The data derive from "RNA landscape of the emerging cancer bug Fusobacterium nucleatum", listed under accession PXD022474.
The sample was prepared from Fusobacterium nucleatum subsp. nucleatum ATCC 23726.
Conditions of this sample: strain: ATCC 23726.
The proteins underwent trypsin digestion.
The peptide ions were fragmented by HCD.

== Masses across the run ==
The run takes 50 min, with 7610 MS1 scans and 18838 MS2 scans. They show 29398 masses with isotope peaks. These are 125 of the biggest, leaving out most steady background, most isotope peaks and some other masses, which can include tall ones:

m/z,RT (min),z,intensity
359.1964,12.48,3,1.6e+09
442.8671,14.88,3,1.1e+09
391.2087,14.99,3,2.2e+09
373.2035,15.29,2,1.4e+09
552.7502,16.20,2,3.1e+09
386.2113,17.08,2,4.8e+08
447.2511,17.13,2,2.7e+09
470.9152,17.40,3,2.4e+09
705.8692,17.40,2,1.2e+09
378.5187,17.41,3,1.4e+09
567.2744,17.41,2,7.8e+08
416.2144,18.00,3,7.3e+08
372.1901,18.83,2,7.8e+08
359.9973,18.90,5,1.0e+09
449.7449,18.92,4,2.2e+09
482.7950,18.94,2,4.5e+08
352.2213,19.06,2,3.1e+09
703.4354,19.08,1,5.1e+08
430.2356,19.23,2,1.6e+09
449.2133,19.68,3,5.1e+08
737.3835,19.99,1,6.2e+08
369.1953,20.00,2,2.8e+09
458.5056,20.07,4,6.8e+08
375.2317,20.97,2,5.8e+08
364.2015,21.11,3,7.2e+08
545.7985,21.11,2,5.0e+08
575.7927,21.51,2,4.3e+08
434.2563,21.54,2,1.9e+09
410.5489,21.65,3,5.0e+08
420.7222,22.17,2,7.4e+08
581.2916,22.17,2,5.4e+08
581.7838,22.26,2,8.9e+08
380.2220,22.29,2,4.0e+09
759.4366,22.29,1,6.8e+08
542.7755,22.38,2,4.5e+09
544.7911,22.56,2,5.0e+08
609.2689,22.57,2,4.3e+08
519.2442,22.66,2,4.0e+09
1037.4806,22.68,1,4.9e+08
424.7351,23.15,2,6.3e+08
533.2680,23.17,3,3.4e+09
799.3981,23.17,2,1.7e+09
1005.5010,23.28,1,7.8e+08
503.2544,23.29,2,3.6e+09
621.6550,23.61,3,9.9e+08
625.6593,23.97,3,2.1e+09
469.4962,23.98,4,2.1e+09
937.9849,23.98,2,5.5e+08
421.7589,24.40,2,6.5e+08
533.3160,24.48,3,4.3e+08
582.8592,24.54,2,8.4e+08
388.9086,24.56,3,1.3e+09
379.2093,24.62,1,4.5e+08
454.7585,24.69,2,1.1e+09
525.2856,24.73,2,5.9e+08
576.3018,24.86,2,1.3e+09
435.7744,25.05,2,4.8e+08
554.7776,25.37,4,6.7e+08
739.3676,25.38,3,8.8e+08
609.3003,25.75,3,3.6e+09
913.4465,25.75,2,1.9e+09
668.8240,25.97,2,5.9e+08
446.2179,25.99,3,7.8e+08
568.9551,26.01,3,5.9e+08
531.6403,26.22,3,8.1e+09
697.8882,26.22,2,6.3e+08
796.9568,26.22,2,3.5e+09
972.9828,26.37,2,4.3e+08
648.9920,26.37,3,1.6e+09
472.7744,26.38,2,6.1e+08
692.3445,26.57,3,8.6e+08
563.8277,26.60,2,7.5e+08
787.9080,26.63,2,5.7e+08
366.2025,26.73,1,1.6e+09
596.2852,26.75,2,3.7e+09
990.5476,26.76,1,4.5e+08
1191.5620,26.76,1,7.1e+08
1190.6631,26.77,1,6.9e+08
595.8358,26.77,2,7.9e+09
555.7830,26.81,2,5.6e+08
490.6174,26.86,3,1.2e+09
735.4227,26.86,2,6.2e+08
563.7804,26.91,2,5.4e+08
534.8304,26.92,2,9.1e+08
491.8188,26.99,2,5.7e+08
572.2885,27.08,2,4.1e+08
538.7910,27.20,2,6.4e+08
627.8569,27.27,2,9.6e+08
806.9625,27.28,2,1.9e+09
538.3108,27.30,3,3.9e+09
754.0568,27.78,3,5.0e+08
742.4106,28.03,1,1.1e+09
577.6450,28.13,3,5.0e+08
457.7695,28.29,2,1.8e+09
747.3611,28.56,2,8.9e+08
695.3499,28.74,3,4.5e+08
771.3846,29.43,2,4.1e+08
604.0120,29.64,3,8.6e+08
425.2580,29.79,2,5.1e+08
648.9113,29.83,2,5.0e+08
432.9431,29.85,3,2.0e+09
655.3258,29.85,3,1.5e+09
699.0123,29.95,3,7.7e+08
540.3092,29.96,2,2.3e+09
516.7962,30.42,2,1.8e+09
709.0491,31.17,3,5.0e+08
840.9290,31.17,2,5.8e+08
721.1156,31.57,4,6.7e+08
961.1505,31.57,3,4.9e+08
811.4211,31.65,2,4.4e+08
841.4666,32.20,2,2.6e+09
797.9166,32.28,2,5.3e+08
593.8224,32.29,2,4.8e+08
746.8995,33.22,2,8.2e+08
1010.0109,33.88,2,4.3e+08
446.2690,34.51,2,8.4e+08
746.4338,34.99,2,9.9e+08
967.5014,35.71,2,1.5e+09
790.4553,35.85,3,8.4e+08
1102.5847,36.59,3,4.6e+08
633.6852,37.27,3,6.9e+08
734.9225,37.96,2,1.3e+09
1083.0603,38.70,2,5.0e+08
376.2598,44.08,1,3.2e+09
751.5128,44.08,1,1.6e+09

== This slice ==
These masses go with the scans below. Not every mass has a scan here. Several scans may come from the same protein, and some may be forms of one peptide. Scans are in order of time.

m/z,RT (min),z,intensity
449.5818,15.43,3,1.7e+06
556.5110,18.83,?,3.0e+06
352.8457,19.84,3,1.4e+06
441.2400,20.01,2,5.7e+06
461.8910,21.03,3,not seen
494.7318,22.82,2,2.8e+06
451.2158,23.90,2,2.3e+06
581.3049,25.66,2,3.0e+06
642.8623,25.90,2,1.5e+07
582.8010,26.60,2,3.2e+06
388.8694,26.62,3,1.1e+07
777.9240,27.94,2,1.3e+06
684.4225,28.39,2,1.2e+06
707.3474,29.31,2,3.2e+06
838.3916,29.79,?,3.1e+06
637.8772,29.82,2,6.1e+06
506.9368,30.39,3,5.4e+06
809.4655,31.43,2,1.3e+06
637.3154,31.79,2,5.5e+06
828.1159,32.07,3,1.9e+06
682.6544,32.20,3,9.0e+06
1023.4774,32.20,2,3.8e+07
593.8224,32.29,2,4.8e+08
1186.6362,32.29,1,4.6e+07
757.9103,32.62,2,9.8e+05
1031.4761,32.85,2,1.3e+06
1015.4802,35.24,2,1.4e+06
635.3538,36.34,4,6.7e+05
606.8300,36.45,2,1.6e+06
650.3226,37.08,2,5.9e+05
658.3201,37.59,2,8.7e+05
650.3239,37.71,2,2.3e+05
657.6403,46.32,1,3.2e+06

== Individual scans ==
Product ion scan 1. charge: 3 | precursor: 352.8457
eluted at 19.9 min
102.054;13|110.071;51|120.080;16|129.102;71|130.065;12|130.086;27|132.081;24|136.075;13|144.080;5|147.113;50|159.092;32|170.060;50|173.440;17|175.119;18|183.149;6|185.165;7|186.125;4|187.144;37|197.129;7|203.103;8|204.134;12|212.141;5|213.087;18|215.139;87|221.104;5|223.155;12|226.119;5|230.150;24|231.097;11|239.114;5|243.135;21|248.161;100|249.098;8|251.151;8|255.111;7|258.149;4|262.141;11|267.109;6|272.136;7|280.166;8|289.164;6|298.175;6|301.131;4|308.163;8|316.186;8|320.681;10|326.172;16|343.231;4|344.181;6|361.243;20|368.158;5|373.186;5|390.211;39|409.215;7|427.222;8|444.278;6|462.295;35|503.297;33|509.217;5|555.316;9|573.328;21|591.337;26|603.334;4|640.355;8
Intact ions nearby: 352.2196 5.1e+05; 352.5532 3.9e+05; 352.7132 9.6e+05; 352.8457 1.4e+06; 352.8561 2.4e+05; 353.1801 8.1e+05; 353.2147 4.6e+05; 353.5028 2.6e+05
Proposed sequence: WTEHITNR, 0.99
Fragment annotation: imm H 110.071, y3 390.211, y4 503.297, imm W 159.092, y1 175.119, imm E 102.054, y5 2+ 320.681, y5 640.355, y2-NH3 272.136, y2 289.164, y3-NH3 373.186

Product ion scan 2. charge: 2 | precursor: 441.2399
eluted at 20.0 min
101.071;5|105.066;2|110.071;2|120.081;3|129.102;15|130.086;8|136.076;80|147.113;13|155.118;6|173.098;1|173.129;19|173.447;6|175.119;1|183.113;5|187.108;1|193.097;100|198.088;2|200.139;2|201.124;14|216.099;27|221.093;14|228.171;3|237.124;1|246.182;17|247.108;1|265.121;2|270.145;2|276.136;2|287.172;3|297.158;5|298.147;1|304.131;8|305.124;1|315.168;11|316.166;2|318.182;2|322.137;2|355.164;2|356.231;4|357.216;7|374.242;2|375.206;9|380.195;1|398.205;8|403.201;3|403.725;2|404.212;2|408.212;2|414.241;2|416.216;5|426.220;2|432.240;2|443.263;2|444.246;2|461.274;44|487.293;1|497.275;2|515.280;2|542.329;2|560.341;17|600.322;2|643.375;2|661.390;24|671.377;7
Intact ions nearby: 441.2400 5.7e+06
Proposed sequence: GYTVSQVK, 0.99
Fragment annotation: a2 193.097, imm Y 136.076, y4 461.274, internal-SQ 216.099, y6 661.390, internal-TV-CO 173.129, y2 246.182, y5 560.341, y1-H2O 129.102, internal-TV 201.124, b2 221.093, y1 147.113, internal-VSQ 315.168, b3-H2O 304.131, y1-NH3 130.086, y3-NH3 357.216, internal-TVSQ 416.216, internal-VSQ-H2O 297.158, imm Q 101.071, internal-TV-H2O 183.113, y3-H2O 356.231, b4-H2O 403.201, y2-H2O 228.171, b3 322.137, y3 374.242, y4-NH3 444.246, y6-H2O 643.375, internal-SQ-H2O 198.088, y7-NH3 2+ 404.212, internal-YT 265.121, y7-H2O 2+ 403.725, precursor-H2O 2+ 432.240, y5-H2O 542.329, y4-H2O 443.263, internal-YT-H2O 247.108, internal-YT-CO 237.124, internal-VS 187.108

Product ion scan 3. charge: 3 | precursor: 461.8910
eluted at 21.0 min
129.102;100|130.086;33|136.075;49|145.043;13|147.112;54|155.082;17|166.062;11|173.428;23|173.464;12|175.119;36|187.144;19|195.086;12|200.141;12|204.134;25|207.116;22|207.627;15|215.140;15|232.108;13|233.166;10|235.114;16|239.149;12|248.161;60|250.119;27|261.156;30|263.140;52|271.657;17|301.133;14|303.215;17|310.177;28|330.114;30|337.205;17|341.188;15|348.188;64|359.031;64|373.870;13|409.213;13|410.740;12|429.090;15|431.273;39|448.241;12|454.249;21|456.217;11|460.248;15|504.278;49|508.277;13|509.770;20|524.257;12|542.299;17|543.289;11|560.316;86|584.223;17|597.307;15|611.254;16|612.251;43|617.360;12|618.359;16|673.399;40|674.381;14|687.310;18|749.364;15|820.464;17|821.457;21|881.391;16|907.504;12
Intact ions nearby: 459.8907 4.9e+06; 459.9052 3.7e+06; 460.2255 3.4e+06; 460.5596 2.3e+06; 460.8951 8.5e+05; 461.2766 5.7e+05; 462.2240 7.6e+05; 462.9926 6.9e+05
Proposed sequence: EAM(ox)ESFIEQKR, 0.99
Fragment annotation: y4 560.316, y5 673.399, y3 431.273, y1 175.119, b3-H2O 330.114, y7 2+ 454.249, y8-H2O 2+ 509.770, y5 2+ 337.205, y2 303.215, y4-H2O 2+ 271.657, y4-H2O 542.299, y6 820.464, y3-NH3 2+ 207.627, y6 2+ 410.740, y7 907.504, y4-NH3 543.289, precursor-NH3 3+ 456.217

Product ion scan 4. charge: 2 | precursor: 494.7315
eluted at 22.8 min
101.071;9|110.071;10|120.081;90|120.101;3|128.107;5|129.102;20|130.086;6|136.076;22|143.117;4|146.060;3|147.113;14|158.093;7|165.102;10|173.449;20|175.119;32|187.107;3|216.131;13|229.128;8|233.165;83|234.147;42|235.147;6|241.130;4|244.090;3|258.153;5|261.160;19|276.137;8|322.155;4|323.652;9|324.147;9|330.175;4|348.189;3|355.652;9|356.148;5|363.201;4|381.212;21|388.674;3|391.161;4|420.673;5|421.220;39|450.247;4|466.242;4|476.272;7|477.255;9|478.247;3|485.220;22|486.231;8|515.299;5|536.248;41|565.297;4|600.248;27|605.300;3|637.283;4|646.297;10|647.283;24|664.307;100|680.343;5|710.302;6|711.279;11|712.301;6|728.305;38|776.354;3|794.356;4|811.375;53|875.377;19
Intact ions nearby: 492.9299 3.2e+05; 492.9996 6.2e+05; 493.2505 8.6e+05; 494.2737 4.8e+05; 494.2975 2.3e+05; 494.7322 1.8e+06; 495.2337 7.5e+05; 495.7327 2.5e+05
Proposed sequence: IFQDYM(ox)R, 0.99
Fragment annotation: y5-CH4SO 664.307, imm F 120.081, a2 233.165, y6-CH4SO 811.375, y4-CH4SO 536.248, y3-CH4SO 421.220, y5 728.305, y1 175.119, y4 600.248, imm Y 136.076, y3 485.220, y6 875.377, b2 261.160, y5-NH3 711.279, imm Q 101.071, y5-H2O 2+ 355.652, internal-FQ 276.137, b4-H2O 486.231, y1-NH3 158.093, y5-H2O 710.302, y2 322.155, internal-FQD 391.161

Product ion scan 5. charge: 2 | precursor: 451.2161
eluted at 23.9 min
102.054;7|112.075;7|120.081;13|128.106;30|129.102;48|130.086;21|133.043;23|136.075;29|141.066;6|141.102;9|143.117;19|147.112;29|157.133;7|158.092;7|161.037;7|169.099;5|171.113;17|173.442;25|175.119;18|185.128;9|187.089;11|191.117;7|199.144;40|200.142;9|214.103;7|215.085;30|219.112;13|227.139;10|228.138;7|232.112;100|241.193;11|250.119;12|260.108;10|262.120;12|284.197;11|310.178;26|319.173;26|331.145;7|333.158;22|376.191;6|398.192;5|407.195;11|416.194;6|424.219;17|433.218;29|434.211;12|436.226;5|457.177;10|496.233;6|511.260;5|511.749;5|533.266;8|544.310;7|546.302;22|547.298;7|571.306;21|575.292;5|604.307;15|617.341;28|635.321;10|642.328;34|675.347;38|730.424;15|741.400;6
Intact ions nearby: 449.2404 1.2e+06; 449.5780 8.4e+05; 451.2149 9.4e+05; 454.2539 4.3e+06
Proposed sequence: C(cam)VAFNYK, 0.99
Fragment annotation: a2 232.112, y1-H2O 129.102, y5 642.328, imm Y 136.075, y1 147.112, y2 310.178, a1 133.043, internal-AFN 333.158, y1-NH3 130.086, y3 424.219, imm F 120.081, y3-NH3 407.195, b2 260.108, b3 331.145, y6 741.400

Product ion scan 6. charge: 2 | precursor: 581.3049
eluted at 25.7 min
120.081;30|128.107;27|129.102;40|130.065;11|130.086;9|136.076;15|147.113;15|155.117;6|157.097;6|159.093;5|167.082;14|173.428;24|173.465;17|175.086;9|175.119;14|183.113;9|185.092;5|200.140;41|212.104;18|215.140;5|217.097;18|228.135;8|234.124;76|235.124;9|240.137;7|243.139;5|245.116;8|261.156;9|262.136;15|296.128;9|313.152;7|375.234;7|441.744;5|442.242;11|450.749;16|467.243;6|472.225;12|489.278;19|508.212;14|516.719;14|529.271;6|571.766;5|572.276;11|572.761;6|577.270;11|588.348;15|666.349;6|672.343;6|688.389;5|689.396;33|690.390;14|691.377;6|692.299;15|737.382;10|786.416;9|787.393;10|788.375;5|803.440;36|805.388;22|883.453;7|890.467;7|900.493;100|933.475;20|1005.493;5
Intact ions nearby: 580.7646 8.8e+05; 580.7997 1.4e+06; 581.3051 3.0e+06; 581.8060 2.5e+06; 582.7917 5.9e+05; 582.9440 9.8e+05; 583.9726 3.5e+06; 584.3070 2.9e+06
Proposed sequence: NFPNTVNSLR, 0.99
Fragment annotation: y8 900.493, a2 234.124, y7 803.440, y6 689.396, imm F 120.081, y4 489.278, y8 2+ 450.749, y5 588.348, y1 175.119, y7-NH3 786.416, internal-PNT 313.152, y3 375.234, y8-H2O 2+ 441.744

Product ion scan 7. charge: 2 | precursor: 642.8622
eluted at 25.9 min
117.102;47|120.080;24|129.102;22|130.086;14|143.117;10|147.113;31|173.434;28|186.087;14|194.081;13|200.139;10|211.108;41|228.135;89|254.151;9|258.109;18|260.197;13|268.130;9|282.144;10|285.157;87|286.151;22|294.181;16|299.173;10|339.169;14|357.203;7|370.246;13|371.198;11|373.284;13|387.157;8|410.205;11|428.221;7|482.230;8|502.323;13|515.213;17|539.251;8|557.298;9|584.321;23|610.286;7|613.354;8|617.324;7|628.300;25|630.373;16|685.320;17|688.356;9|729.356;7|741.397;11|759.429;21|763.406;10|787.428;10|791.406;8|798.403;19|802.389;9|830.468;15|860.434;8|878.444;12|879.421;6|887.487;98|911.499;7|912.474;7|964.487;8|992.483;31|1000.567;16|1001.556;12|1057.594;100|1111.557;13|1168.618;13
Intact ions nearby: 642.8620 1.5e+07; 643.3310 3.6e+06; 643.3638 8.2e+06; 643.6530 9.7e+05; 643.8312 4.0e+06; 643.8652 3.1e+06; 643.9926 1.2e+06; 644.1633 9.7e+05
Proposed sequence: VQGIGAEQEIIK, 0.99
Fragment annotation: y10 1057.594, y8 887.487, b2 228.135, b3 285.157, b2-NH3 211.108, y1 147.113, y11-H2O 2+ 584.321, y1-H2O 129.102, y6 759.429, internal-EQ 258.109, y5 630.373, y9 1000.567, y7 830.468, internal-QG 186.087, y1-NH3 130.086, y2 260.197, y4 502.323, y11-NH3 1168.618, y3 373.284, internal-QGI 299.173, a2 200.139, b3-NH3 268.130, y5-NH3 613.354

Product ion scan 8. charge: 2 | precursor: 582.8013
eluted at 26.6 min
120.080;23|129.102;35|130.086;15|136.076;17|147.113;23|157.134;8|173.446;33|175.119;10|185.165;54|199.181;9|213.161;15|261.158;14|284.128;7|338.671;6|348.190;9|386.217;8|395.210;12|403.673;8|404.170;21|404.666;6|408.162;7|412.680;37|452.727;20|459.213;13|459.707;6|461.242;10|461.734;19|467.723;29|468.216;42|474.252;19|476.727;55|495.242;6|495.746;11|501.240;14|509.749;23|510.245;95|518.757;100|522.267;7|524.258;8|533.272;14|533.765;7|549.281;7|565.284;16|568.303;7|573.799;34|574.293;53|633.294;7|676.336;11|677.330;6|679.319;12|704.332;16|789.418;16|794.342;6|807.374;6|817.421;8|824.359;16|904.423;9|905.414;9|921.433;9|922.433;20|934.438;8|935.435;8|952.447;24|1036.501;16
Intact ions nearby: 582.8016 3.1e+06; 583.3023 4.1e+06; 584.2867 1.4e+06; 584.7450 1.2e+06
Proposed sequence: VLPGVEAISNK with a calcium ion in place of two protons (+37.947 Da); the site is not settled, 0.90
Fragment annotation: y9 2+ 476.727, a2 185.165, precursor-NH3 2+ 574.293, y9-NH3 2+ 468.216, y1-H2O 129.102, precursor-H2O 2+ 573.799, y9-H2O 2+ 467.723, y9 952.447, y1 147.113, b7 704.332, a8 789.418, b2 213.161, y1-NH3 130.086, y2 261.158, y10 2+ 533.272, a7 676.336, y3 348.190, b8 817.421, y9-H2O M+1 935.435, y9-H2O 934.438, y10-H2O 2+ 524.258, b6 633.294

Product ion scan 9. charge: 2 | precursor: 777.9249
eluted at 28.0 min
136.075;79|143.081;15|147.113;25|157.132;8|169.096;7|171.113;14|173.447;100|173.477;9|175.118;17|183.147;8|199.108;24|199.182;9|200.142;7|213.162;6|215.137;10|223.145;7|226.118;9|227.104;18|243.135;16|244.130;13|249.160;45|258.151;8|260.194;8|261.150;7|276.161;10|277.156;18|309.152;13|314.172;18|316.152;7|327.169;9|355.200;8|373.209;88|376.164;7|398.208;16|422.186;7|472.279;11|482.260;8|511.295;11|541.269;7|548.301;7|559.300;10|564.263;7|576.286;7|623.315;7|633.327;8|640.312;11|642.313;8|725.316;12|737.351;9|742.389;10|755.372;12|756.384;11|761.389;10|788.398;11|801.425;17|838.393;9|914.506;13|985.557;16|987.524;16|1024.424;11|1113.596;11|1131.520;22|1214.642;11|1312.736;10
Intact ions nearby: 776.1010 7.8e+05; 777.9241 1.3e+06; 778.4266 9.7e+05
Proposed sequence: AATPTQAIELSVPEK, 0.99
Fragment annotation: y3 373.209, y1 147.113, y7 801.425, y9 985.557, b2 143.081, y8 914.506, b3 244.130, y10 1113.596, y11 1214.642, y4 472.279, y5 559.300, y14 2+ 742.389, b3-H2O 226.118, y3-H2O 355.200, y10-H2O 2+ 548.301, b7-H2O 623.315

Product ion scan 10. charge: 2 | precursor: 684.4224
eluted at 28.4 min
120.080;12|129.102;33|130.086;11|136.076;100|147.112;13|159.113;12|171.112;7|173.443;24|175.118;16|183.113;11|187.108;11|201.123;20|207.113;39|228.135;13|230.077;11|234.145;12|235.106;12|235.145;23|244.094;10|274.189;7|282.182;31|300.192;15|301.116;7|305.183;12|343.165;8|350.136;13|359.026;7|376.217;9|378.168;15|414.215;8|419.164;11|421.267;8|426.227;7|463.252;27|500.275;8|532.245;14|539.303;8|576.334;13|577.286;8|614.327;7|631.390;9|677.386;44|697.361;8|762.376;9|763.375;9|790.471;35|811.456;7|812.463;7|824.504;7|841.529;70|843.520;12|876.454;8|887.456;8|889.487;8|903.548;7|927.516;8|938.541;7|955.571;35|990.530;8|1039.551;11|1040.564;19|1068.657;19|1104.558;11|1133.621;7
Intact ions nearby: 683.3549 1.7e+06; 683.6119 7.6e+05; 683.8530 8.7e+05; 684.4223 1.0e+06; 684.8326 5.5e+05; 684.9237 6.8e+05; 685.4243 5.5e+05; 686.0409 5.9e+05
Proposed sequence: ISVLNPINTLKR, 0.99
Fragment annotation: y7 841.529, y8 955.571, b3-H2O 282.182, b2 201.123, y9 1068.657, y1 175.118, b3 300.192, b2-H2O 183.113, y5 631.390, y7 2+ 421.267, y8-NH3 938.541, y7-NH3 824.504

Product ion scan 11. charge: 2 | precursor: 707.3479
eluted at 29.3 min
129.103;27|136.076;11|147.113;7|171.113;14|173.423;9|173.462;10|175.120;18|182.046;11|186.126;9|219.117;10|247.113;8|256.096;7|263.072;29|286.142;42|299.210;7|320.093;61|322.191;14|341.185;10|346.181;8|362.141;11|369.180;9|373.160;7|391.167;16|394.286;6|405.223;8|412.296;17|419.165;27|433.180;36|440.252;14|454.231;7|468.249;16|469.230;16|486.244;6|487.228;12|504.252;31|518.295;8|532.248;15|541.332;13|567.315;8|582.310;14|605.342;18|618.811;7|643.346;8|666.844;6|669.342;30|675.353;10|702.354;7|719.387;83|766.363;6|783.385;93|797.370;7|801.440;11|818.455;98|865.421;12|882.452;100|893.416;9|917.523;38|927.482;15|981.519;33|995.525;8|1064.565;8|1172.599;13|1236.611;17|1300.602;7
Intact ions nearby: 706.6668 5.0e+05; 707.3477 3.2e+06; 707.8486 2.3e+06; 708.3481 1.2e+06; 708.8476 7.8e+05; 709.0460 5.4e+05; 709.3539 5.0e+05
Proposed sequence: IGDM(ox)VVNSLM(ox)FR, 0.99
Fragment annotation: y7 882.452, y7-CH4SO 818.455, y6 783.385, y6-CH4SO 719.387, internal-GDM(ox) 320.093, b3 286.142, y8-CH4SO 917.523, b4 433.180, y8 981.519, a5 504.252, y5 669.342, internal-GDM(ox)V 419.165, y5-CH4SO 605.342, y1 175.120, y11-CH4SO 1236.611, y3 469.230, b5-CH4SO 468.249, b5 532.248, b2 171.113, y2 322.191, y4 582.310, y7-NH3 865.421, internal-DM(ox)V 362.141, precursor-CH4SO 2+ 675.353, b4-CH4SO 369.180, y9-CH4SO 1064.565, b6-CH4SO 567.315, internal-M(ox)VV 346.181, y11 1300.602, y6-NH3 766.363

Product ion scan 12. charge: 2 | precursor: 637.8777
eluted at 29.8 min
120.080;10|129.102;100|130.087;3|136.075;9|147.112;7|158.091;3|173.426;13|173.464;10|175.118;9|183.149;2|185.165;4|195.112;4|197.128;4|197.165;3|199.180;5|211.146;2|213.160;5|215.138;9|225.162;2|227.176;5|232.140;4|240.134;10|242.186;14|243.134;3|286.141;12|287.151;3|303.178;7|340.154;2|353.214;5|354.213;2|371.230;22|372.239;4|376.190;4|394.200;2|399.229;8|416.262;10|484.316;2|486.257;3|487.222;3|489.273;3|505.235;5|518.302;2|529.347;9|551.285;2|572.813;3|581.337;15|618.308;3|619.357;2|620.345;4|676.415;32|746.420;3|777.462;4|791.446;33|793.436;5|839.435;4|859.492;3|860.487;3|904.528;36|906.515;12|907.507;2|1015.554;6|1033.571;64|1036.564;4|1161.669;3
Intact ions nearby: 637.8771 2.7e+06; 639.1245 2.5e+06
Proposed sequence: IKEIDFIIAGR, 0.99
Fragment annotation: y9 1033.571, y8 904.528, y7 791.446, y6 676.415, b3 371.230, y10 2+ 581.337, b2 242.186, y4 416.262, imm F 120.080, y1 175.118, y5 529.347, internal-EI-CO 215.138, y3 303.178, y9-H2O 1015.554, internal-II-CO 199.180, internal-II 227.176, b3-H2O 353.214, y2 232.140, internal-IDF 376.190, y10 1161.669, internal-IDFI 489.273, b6 746.420, internal-EI 243.134, y1-NH3 158.091, internal-KEID 486.257, b7 859.492, b2-NH3 225.162, b4 484.316

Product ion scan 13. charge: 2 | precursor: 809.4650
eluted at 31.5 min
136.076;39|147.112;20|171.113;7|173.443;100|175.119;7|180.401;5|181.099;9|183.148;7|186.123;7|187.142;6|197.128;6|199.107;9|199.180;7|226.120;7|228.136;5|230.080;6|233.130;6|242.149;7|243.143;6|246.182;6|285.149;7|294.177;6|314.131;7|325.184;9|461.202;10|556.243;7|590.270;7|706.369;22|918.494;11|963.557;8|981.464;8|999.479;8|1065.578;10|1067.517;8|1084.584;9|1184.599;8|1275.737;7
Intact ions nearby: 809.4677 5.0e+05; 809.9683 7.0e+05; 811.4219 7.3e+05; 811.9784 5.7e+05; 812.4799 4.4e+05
Proposed sequence: unknown

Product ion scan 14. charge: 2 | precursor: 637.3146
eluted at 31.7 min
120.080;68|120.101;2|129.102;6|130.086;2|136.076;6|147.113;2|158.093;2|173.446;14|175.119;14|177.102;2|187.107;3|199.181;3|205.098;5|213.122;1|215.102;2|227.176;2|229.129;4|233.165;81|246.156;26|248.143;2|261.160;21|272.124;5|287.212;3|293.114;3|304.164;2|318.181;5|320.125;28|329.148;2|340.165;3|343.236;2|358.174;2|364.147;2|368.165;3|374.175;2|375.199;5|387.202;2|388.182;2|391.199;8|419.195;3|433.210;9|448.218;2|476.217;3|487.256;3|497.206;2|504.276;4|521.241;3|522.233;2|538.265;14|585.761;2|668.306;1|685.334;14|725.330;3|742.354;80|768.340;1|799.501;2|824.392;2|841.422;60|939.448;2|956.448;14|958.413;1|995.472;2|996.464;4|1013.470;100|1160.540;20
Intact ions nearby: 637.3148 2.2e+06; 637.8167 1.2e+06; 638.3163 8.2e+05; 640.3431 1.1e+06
Proposed sequence: LFGDVGFYEAR, 0.99
Fragment annotation: y9 1013.470, a2 233.165, y6 742.354, imm F 120.080, y7 841.422, internal-FGD 320.125, y2 246.156, b2 261.160, y10 1160.540, y1 175.119, y5 685.334, y4 538.265, y8 956.448, b4 433.210, imm Y 136.076, y3 375.199, b3 318.181, internal-GDV 272.124, internal-FG 205.098, y2-NH3 229.129, internal-FGDV 419.195, y6-NH3 725.330, y4-NH3 521.241, internal-YE 293.114, internal-DV-CO 187.107, y3-NH3 358.174, internal-GFYE 497.206, y1-NH3 158.093, internal-GDVG 329.148, internal-VGF 304.164, internal-FG-CO 177.102, y7-NH3 824.392, internal-DV 215.102, y5-NH3 668.306

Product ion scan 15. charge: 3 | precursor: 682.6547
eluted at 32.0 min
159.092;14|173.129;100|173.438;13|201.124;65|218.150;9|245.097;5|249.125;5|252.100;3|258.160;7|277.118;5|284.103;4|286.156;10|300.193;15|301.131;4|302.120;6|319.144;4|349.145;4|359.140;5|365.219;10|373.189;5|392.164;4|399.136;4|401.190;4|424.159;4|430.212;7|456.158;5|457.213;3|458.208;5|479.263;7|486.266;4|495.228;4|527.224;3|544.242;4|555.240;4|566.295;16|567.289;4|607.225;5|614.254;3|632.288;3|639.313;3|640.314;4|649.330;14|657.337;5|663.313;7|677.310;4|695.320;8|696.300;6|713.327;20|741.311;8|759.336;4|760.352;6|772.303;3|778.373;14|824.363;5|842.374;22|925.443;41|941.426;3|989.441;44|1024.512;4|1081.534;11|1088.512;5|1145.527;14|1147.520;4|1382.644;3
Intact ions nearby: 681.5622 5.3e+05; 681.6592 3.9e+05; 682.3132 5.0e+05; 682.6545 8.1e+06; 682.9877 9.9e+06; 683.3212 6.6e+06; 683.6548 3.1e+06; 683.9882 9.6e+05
Proposed sequence: TVVWNGPM(ox)GVFEM(ox)SNFAK, 0.99
Fragment annotation: a2 173.129, b2 201.124, y8 989.441, y8-CH4SO 925.443, y7 842.374, y6 713.327, y5 566.295, b3 300.193, y6-CH4SO 649.330, y7-CH4SO 778.373, y10 1145.527, imm W 159.092, y10-CH4SO 1081.534, internal-VW 286.156, y3 365.219, y2 218.150, y12 2+ 695.320, internal-VW-CO 258.160, y12-CH4SO 2+ 663.313, y4 479.263, internal-GPM(ox) 302.120, y6-NH3 696.300, b6 657.337, y7-H2O 824.363, internal-FE-CO 249.125, internal-PM(ox) 245.097, internal-GPM(ox)G 359.140, internal-FE 277.118, y9 1088.512, y8 2+ 495.228, b6-NH3 640.314, internal-WN 301.131, y9-CH4SO 1024.512, y13-CH4SO 1382.644, b9-NH3 941.426

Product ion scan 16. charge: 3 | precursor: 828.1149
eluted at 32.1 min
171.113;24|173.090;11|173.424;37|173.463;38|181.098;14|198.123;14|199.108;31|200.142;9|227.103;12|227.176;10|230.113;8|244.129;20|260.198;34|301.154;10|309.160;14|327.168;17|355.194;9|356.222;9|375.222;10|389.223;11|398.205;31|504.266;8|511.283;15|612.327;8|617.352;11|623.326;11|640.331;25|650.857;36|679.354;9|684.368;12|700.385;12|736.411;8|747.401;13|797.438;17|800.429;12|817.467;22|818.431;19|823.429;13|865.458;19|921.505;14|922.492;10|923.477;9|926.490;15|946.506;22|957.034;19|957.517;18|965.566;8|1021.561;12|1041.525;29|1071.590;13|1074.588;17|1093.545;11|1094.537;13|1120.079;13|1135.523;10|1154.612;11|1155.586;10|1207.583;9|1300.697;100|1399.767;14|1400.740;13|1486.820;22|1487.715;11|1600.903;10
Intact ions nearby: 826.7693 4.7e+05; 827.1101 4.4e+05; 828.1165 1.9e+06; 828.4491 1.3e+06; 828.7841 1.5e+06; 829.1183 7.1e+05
Against scan 9, the neutral mass is about 927.49 Da heavier. The peaks in common include that scan's b3. Shifted by that mass: scan 9's y1 to 1074.588 (y9 here), y3 to 1300.697 (y11 here), y4 to 1399.767 (y12 here), y5 to 1486.820 (y13 here).
Proposed sequence: AATPTQAIELSVPEKESLLEDLK, 0.99
Fragment annotation: y11 1300.697, y11 2+ 650.857, y2 260.198, internal-PTQA 398.205, internal-PTQAIE 640.331, y7 817.467, y8 946.506, y13 1486.820, b3 244.129, y17 2+ 957.034, b9-H2O 865.458, internal-PTQ 327.168, y9 1074.588, y12 1399.767, y16 2+ 921.505, y19 2+ 1071.590, y7-NH3 800.429, y12 2+ 700.385, b7-H2O 623.326, y5 617.352, y3 375.222, b8-H2O 736.411, y4 504.266

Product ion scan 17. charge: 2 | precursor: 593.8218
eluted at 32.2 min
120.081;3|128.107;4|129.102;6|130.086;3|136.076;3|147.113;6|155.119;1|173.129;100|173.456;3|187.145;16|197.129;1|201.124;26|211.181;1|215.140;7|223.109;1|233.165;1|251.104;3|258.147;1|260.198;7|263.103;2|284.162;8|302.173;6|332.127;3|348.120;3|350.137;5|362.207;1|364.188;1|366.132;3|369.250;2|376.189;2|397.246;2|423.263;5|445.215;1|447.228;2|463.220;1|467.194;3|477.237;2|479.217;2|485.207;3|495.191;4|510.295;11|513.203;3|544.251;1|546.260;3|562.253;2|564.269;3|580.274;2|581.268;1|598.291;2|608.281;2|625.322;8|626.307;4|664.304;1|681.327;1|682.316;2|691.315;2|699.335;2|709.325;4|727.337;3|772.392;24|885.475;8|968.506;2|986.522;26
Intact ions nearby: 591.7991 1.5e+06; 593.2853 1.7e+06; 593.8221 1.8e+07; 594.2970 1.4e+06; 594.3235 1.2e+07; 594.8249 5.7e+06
Proposed sequence: TVTLFDSYIK, 0.99
Fragment annotation: a2 173.129, y8 986.522, b2 201.124, y6 772.392, internal-TL-CO 187.145, y4 510.295, y5 625.322, y7 885.475, b3-H2O 284.162, internal-TL 215.140, y2 260.198, b3 302.173, y1 147.113, y1-H2O 129.102, internal-FDS 350.137, y3 423.263, internal-FDS-H2O 332.127, imm F 120.081, internal-DSY 366.132, internal-FDSY 513.203, internal-SY 251.104, imm Y 136.076, y1-NH3 130.086, internal-DSY-H2O 348.120, internal-LFD 376.189, internal-FD 263.103, internal-DSYI 479.217, internal-TLFD 477.237, b4-H2O 397.246, y8-H2O 968.506, internal-SY-CO 223.109, internal-LFDS 463.220, internal-TLF 362.207, internal-SYI 364.188, internal-TL-H2O 197.129

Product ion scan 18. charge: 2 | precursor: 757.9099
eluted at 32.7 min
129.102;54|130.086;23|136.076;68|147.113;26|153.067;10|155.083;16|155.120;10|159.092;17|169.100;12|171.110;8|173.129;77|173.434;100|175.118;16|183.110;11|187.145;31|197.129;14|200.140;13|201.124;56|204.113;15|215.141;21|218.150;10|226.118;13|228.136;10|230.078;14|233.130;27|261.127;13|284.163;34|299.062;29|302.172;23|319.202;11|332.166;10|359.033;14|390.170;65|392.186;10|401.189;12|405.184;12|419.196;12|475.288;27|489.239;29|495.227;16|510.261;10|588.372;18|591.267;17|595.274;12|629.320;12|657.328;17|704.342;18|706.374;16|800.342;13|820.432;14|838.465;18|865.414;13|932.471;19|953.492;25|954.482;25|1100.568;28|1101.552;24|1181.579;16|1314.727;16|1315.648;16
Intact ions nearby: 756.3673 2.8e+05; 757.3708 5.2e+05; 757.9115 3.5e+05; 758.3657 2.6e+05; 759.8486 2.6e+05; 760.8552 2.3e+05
Relative to scan 17, this peptide measures about 328.18 Da heavier. Shared peaks include scan 17's b2, b3 and y1. Moved by the same mass: that scan's y2 to 588.372 (y5 here), y4 to 838.465 (y7 here), y5 to 953.492 (y8 here), y6 to 1100.568 (y9 here).
Proposed sequence: TVTLFDSYIK(fo)TAK, 0.90
Fragment annotation: a2 173.129, imm Y 136.076, b2 201.124, y1-H2O 129.102, b3-H2O 284.163, y9 1100.568, y4 475.288, y1 147.113, y8 953.492, b3 302.172, y1-NH3 130.086, y7 838.465, y5 588.372, y2-H2O 200.140, y3 319.202, b2-H2O 183.110, y2 218.150

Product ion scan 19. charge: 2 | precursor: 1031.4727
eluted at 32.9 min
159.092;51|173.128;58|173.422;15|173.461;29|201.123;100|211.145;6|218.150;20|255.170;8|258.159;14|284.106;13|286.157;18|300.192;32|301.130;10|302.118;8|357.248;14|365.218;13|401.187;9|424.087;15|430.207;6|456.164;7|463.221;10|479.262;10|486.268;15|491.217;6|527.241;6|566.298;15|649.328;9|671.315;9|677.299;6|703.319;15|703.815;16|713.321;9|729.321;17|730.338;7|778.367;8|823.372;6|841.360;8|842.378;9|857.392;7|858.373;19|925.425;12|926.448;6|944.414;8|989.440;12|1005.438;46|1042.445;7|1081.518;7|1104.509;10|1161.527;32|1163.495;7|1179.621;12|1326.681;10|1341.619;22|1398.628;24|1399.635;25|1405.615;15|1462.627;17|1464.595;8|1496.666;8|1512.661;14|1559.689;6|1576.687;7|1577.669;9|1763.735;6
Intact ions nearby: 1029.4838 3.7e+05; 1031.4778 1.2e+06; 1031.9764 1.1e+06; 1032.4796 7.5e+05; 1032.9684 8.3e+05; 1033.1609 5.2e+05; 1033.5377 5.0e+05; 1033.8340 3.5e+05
Relative to scan 15, the neutral mass is about 15.99 Da heavier. Recurring here: that scan's b2, b3, y2, y3, y4 and y5. Moved by the same mass: scan 15's y6 to 729.321, y7 to 858.373, y8 to 1005.438, y9 to 1104.509, y10 to 1161.527.
Proposed sequence: TVVWNGPM(ox)GVFEM(diox)SNFAK, 0.85; other, 0.15
Fragment annotation: b2 201.123, a2 173.128, imm W 159.092, y8 1005.438, y10 1161.527, b3 300.192, y12-CH4SO 1341.619, y2 218.150, y7 858.373, internal-VW 286.157, y13 1462.627, y6 729.321, y12 2+ M+1 703.815, y12 1405.615, y12 2+ 703.319, b4 486.268, y5 566.298, internal-VW-CO 258.159, y3 365.218, internal-WN 301.130, y4 479.262, y9 1104.509, internal-PM(ox)GV 401.187, y12-CH4SO 2+ 671.315, internal-GPM(ox) 302.118, b13 1496.666, y14 1576.687, internal-PM(ox)GVFE 677.299

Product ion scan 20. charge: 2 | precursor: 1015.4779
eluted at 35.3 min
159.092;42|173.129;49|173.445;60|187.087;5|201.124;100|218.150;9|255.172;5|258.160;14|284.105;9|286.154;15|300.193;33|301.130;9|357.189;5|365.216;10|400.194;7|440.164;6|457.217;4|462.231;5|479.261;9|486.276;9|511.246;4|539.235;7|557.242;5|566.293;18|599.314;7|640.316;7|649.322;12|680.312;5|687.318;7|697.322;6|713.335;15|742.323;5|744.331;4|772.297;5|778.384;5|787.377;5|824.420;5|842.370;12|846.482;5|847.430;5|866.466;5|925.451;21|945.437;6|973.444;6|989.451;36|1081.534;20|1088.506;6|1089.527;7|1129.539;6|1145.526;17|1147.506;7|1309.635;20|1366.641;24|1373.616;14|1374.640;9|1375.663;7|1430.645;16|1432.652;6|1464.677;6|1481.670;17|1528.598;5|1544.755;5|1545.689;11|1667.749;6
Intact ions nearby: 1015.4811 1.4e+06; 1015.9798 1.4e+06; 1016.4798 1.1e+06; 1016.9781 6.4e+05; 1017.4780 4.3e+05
Relative to scan 15, this peptide measures about 16.00 Da lighter. Recurring here: scan 15's y3, y4, y5, y6, y7, y8, y9 and y10. Shifted by that mass, divided by the ion's charge: that scan's y12 2+ to 687.318.
Proposed sequence: TVVWNGPMGVFEM(ox)SNFAK, 0.99
Fragment annotation: b2 201.124, a2 173.129, imm W 159.092, y8 989.451, b3 300.193, y13-CH4SO 1366.641, y10-CH4SO 1081.534, y5 566.293, y10 1145.526, y13 1430.645, internal-VW 286.154, y6 713.335, internal-VW-CO 258.160, y12 1373.616, y7 842.370, y3 365.216, y2 218.150, y4 479.261, b4 486.276, internal-WN 301.130, y12 2+ 687.318, b6-NH3 640.316, y9 1088.506, b13 1464.677, y4-NH3 462.231, internal-VWNG 457.217

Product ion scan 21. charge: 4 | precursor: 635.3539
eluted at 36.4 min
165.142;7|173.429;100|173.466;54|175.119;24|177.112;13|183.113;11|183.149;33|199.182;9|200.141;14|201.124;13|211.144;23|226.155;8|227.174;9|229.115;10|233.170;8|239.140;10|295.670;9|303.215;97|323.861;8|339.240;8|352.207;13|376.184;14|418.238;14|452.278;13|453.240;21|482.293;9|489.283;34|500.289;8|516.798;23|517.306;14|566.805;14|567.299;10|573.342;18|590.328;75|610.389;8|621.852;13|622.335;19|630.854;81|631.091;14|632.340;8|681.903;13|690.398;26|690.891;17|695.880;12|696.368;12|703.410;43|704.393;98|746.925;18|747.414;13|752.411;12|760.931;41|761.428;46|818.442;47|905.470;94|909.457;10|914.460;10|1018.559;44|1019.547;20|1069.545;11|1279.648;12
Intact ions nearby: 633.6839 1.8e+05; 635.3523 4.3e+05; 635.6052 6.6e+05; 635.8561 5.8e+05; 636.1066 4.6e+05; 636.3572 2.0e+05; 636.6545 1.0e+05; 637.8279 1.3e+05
Proposed sequence: KPIISAVGHEIDFLLSDLTADKR, 0.99
Fragment annotation: b13 2+ 704.393, y2 303.215, y8 905.470, b12 2+ 630.854, y5 590.328, y7 818.442, b14 2+ M+1 761.428, y9 1018.559, y6 703.410, b14 2+ 760.931, y4 489.283, internal-PI-CO 183.149, y1 175.119, internal-PI 211.144, b10 2+ 516.798, y8 2+ 453.240, b12-NH3 2+ 622.335, b11 2+ 573.342, precursor-NH3 4+ 631.091, y3 418.238, y6 2+ 352.207, b9 2+ 452.278, internal-IS 201.124, b12-H2O 2+ 621.852, b13-NH3 2+ 695.880, y19 3+ 696.368, b14-NH3 2+ 752.411, internal-IS-H2O 183.113, y5 2+ 295.670, b2 226.155, b3 339.240, b6 610.389

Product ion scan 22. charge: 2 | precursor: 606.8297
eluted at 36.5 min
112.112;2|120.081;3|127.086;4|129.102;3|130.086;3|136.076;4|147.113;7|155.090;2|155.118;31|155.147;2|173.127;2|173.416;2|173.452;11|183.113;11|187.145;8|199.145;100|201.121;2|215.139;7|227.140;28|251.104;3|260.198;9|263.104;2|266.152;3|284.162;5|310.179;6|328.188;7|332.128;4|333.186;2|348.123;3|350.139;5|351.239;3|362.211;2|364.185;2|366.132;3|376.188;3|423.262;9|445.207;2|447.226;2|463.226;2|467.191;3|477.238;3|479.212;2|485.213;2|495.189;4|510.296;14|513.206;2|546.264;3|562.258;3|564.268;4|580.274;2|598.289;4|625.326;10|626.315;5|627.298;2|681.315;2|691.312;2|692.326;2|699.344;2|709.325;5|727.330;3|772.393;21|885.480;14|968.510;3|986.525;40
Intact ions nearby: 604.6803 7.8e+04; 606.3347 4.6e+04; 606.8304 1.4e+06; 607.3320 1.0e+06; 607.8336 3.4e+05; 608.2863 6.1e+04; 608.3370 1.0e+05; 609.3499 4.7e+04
Compared with scan 17, this peptide measures about 26.02 Da heavier. The peaks in common include scan 17's y1, y2, y3, y4, y5, y6, y7 and y8. Shifted by that mass: that scan's b2 to 227.140, b3 to 328.188.
Proposed sequence: (+26)-TVTLFDSYIK, 0.65; other, 0.35
Fragment annotation: a2 199.145, y8 986.525, b2 227.140, y6 772.393, y4 510.296, y7 885.480, y5 625.326, y2 260.198, y3 423.262, internal-TL-CO 187.145, y1 147.113, internal-TL 215.139, b3 328.188, b3-H2O 310.179, internal-FDS 350.139, internal-FDS-H2O 332.128, imm Y 136.076, internal-DSY 366.132, y1-NH3 130.086, internal-LFD 376.188, y1-H2O 129.102, internal-DSY-H2O 348.123, y8-H2O 968.510, internal-SY 251.104, imm F 120.081, internal-TLFD 477.238, internal-FD 263.104, internal-TLF 362.211

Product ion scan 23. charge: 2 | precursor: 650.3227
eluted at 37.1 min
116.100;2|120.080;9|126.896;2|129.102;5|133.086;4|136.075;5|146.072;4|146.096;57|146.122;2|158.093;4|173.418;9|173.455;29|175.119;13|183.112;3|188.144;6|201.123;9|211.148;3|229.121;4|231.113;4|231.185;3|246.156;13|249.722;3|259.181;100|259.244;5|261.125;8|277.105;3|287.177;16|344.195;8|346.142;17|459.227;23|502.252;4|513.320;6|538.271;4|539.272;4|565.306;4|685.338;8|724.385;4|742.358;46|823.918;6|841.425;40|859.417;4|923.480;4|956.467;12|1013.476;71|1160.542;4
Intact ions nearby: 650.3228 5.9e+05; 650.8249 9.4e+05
Compared with scan 14, this peptide measures about 26.02 Da heavier. Shared peaks include that scan's y2, y4, y5, y6, y7, y8, y9 and y10. Shifted by that mass: scan 14's b2 to 287.177, b3 to 344.195, b4 to 459.227.
Proposed sequence: (+26)-LFGDVGFYEAR, 0.85; other, 0.15
Fragment annotation: a2 259.181, y9 1013.476, y6 742.358, y7 841.425, b4 459.227, b2 287.177, y2 246.156, y1 175.119, y8 956.467, imm F 120.080, b3 344.195, y5 685.338, imm Y 136.075, y10 1160.542, y1-NH3 158.093, y4 538.271

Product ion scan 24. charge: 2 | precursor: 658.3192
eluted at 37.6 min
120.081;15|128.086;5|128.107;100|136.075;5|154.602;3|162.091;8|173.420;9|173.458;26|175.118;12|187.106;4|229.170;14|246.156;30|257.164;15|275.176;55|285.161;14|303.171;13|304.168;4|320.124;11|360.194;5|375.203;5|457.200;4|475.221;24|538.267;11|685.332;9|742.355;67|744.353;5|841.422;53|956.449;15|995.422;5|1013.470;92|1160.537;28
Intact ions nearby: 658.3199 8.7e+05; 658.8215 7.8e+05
Relative to scan 14, the neutral mass is about 42.01 Da heavier. Recurring here: that scan's y3, y4, y5, y6, y7, y8, y9 and y10. Moved by the same mass: scan 14's b2 to 303.171, b3 to 360.194, b4 to 475.221.
Proposed sequence: (ac)-LFGDVGFYEAR, 0.85; other, 0.15
Fragment annotation: a1 128.107, y9 1013.470, y6 742.355, a2 275.176, y7 841.422, y2 246.156, y10 1160.537, b4 475.221, y8 956.449, imm F 120.081, b2-H2O 285.161, b2 303.171, y1 175.118, internal-FGD 320.124, y4 538.267, y5 685.332, b3 360.194, imm Y 136.075, y3 375.203, internal-VGF 304.168

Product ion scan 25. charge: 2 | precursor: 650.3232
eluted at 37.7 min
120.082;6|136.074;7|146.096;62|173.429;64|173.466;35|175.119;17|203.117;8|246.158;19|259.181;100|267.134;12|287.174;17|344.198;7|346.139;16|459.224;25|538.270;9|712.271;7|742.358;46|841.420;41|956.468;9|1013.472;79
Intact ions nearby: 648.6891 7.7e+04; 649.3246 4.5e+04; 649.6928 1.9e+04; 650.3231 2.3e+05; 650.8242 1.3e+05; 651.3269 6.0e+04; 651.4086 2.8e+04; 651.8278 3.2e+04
The same precursor as scan 23. The peaks in common include scan 23's b3, b4, y1, y2, y4, y6, y7 and y9.
Proposed sequence: (+26)-LFGDVGFYEAR, 0.85; other, 0.15
Fragment annotation: a2 259.181, y9 1013.472, y6 742.358, y7 841.420, b4 459.224, y2 246.158, y1 175.119, b2 287.174, y4 538.270, imm Y 136.074, b3 344.198, imm F 120.082

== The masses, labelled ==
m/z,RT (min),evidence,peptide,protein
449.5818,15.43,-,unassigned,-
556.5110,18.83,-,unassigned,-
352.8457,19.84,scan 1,WTEHITNR,Heptosyltransferase (D5RB41)
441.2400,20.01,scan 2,GYTVSQVK,xseA
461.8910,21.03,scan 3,EAM(ox)ESFIEQKR,xseA
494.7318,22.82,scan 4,IFQDYM(ox)R,Heptosyltransferase (D5RB41)
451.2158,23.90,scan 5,C(cam)VAFNYK,xseA
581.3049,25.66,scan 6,NFPNTVNSLR,xseA
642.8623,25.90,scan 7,VQGIGAEQEIIK,xseA
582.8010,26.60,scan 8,VLPGVEAISNK with a calcium ion in place of two protons (+37.947 Da); the site is not settled,pgk
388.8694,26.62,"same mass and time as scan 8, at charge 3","VLPGVEAISNK, carrying a calcium ion in place of two protons (+37.947 Da) at an undetermined site",pgk
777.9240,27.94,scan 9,AATPTQAIELSVPEK,xseA
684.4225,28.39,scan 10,ISVLNPINTLKR,xseA
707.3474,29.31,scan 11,IGDM(ox)VVNSLM(ox)FR,Heptosyltransferase (D5RB41)
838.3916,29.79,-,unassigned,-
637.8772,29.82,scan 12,IKEIDFIIAGR,xseA
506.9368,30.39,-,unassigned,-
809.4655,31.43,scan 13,unassigned,-
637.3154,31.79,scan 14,LFGDVGFYEAR,xseA
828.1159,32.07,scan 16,AATPTQAIELSVPEKESLLEDLK,xseA
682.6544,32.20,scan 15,TVVWNGPM(ox)GVFEM(ox)SNFAK,pgk
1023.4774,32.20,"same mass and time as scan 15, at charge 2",TVVWNGPM(ox)GVFEM(ox)SNFAK,pgk
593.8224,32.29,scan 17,TVTLFDSYIK,pgk
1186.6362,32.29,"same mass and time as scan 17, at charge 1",TVTLFDSYIK,pgk
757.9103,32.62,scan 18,TVTLFDSYIK(fo)TAK,pgk
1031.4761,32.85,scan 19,TVVWNGPM(ox)GVFEM(diox)SNFAK,pgk
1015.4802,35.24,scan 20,TVVWNGPMGVFEM(ox)SNFAK,pgk
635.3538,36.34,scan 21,KPIISAVGHEIDFLLSDLTADKR,xseA
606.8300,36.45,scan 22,(+26)-TVTLFDSYIK (uncertain),"pgk, if the peptide is right"
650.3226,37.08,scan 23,(+26)-LFGDVGFYEAR,xseA
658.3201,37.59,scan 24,(ac)-LFGDVGFYEAR,xseA
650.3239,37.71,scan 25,(+26)-LFGDVGFYEAR,xseA
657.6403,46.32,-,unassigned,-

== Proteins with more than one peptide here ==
- Scans 1, 4 and 11: 3 peptides of Heptosyltransferase (HMPREF0397_0426, D5RB41). These scans cover residues 11-17, 60-71 and 174-181 of its 379 residues.
- Scans 2, 3, 5, 6, 7, 9, 10, 12, 14, 16, 21, 23, 24 and 25: 11 peptides of Exodeoxyribonuclease 7 large subunit (xseA, Q8REN3). These scans cover residues 57-63, 79-89, 174-185, 193-203, 228-273, 305-314, 326-336 and 346-365 of its 404 residues.
- Scans 8, 15, 17, 18, 19 and 20: 4 peptides of Phosphoglycerate kinase (pgk, Q8RFN7). These scans cover residues 303-333 and 388-398 of its 398 residues. Scan 22 may belong here too.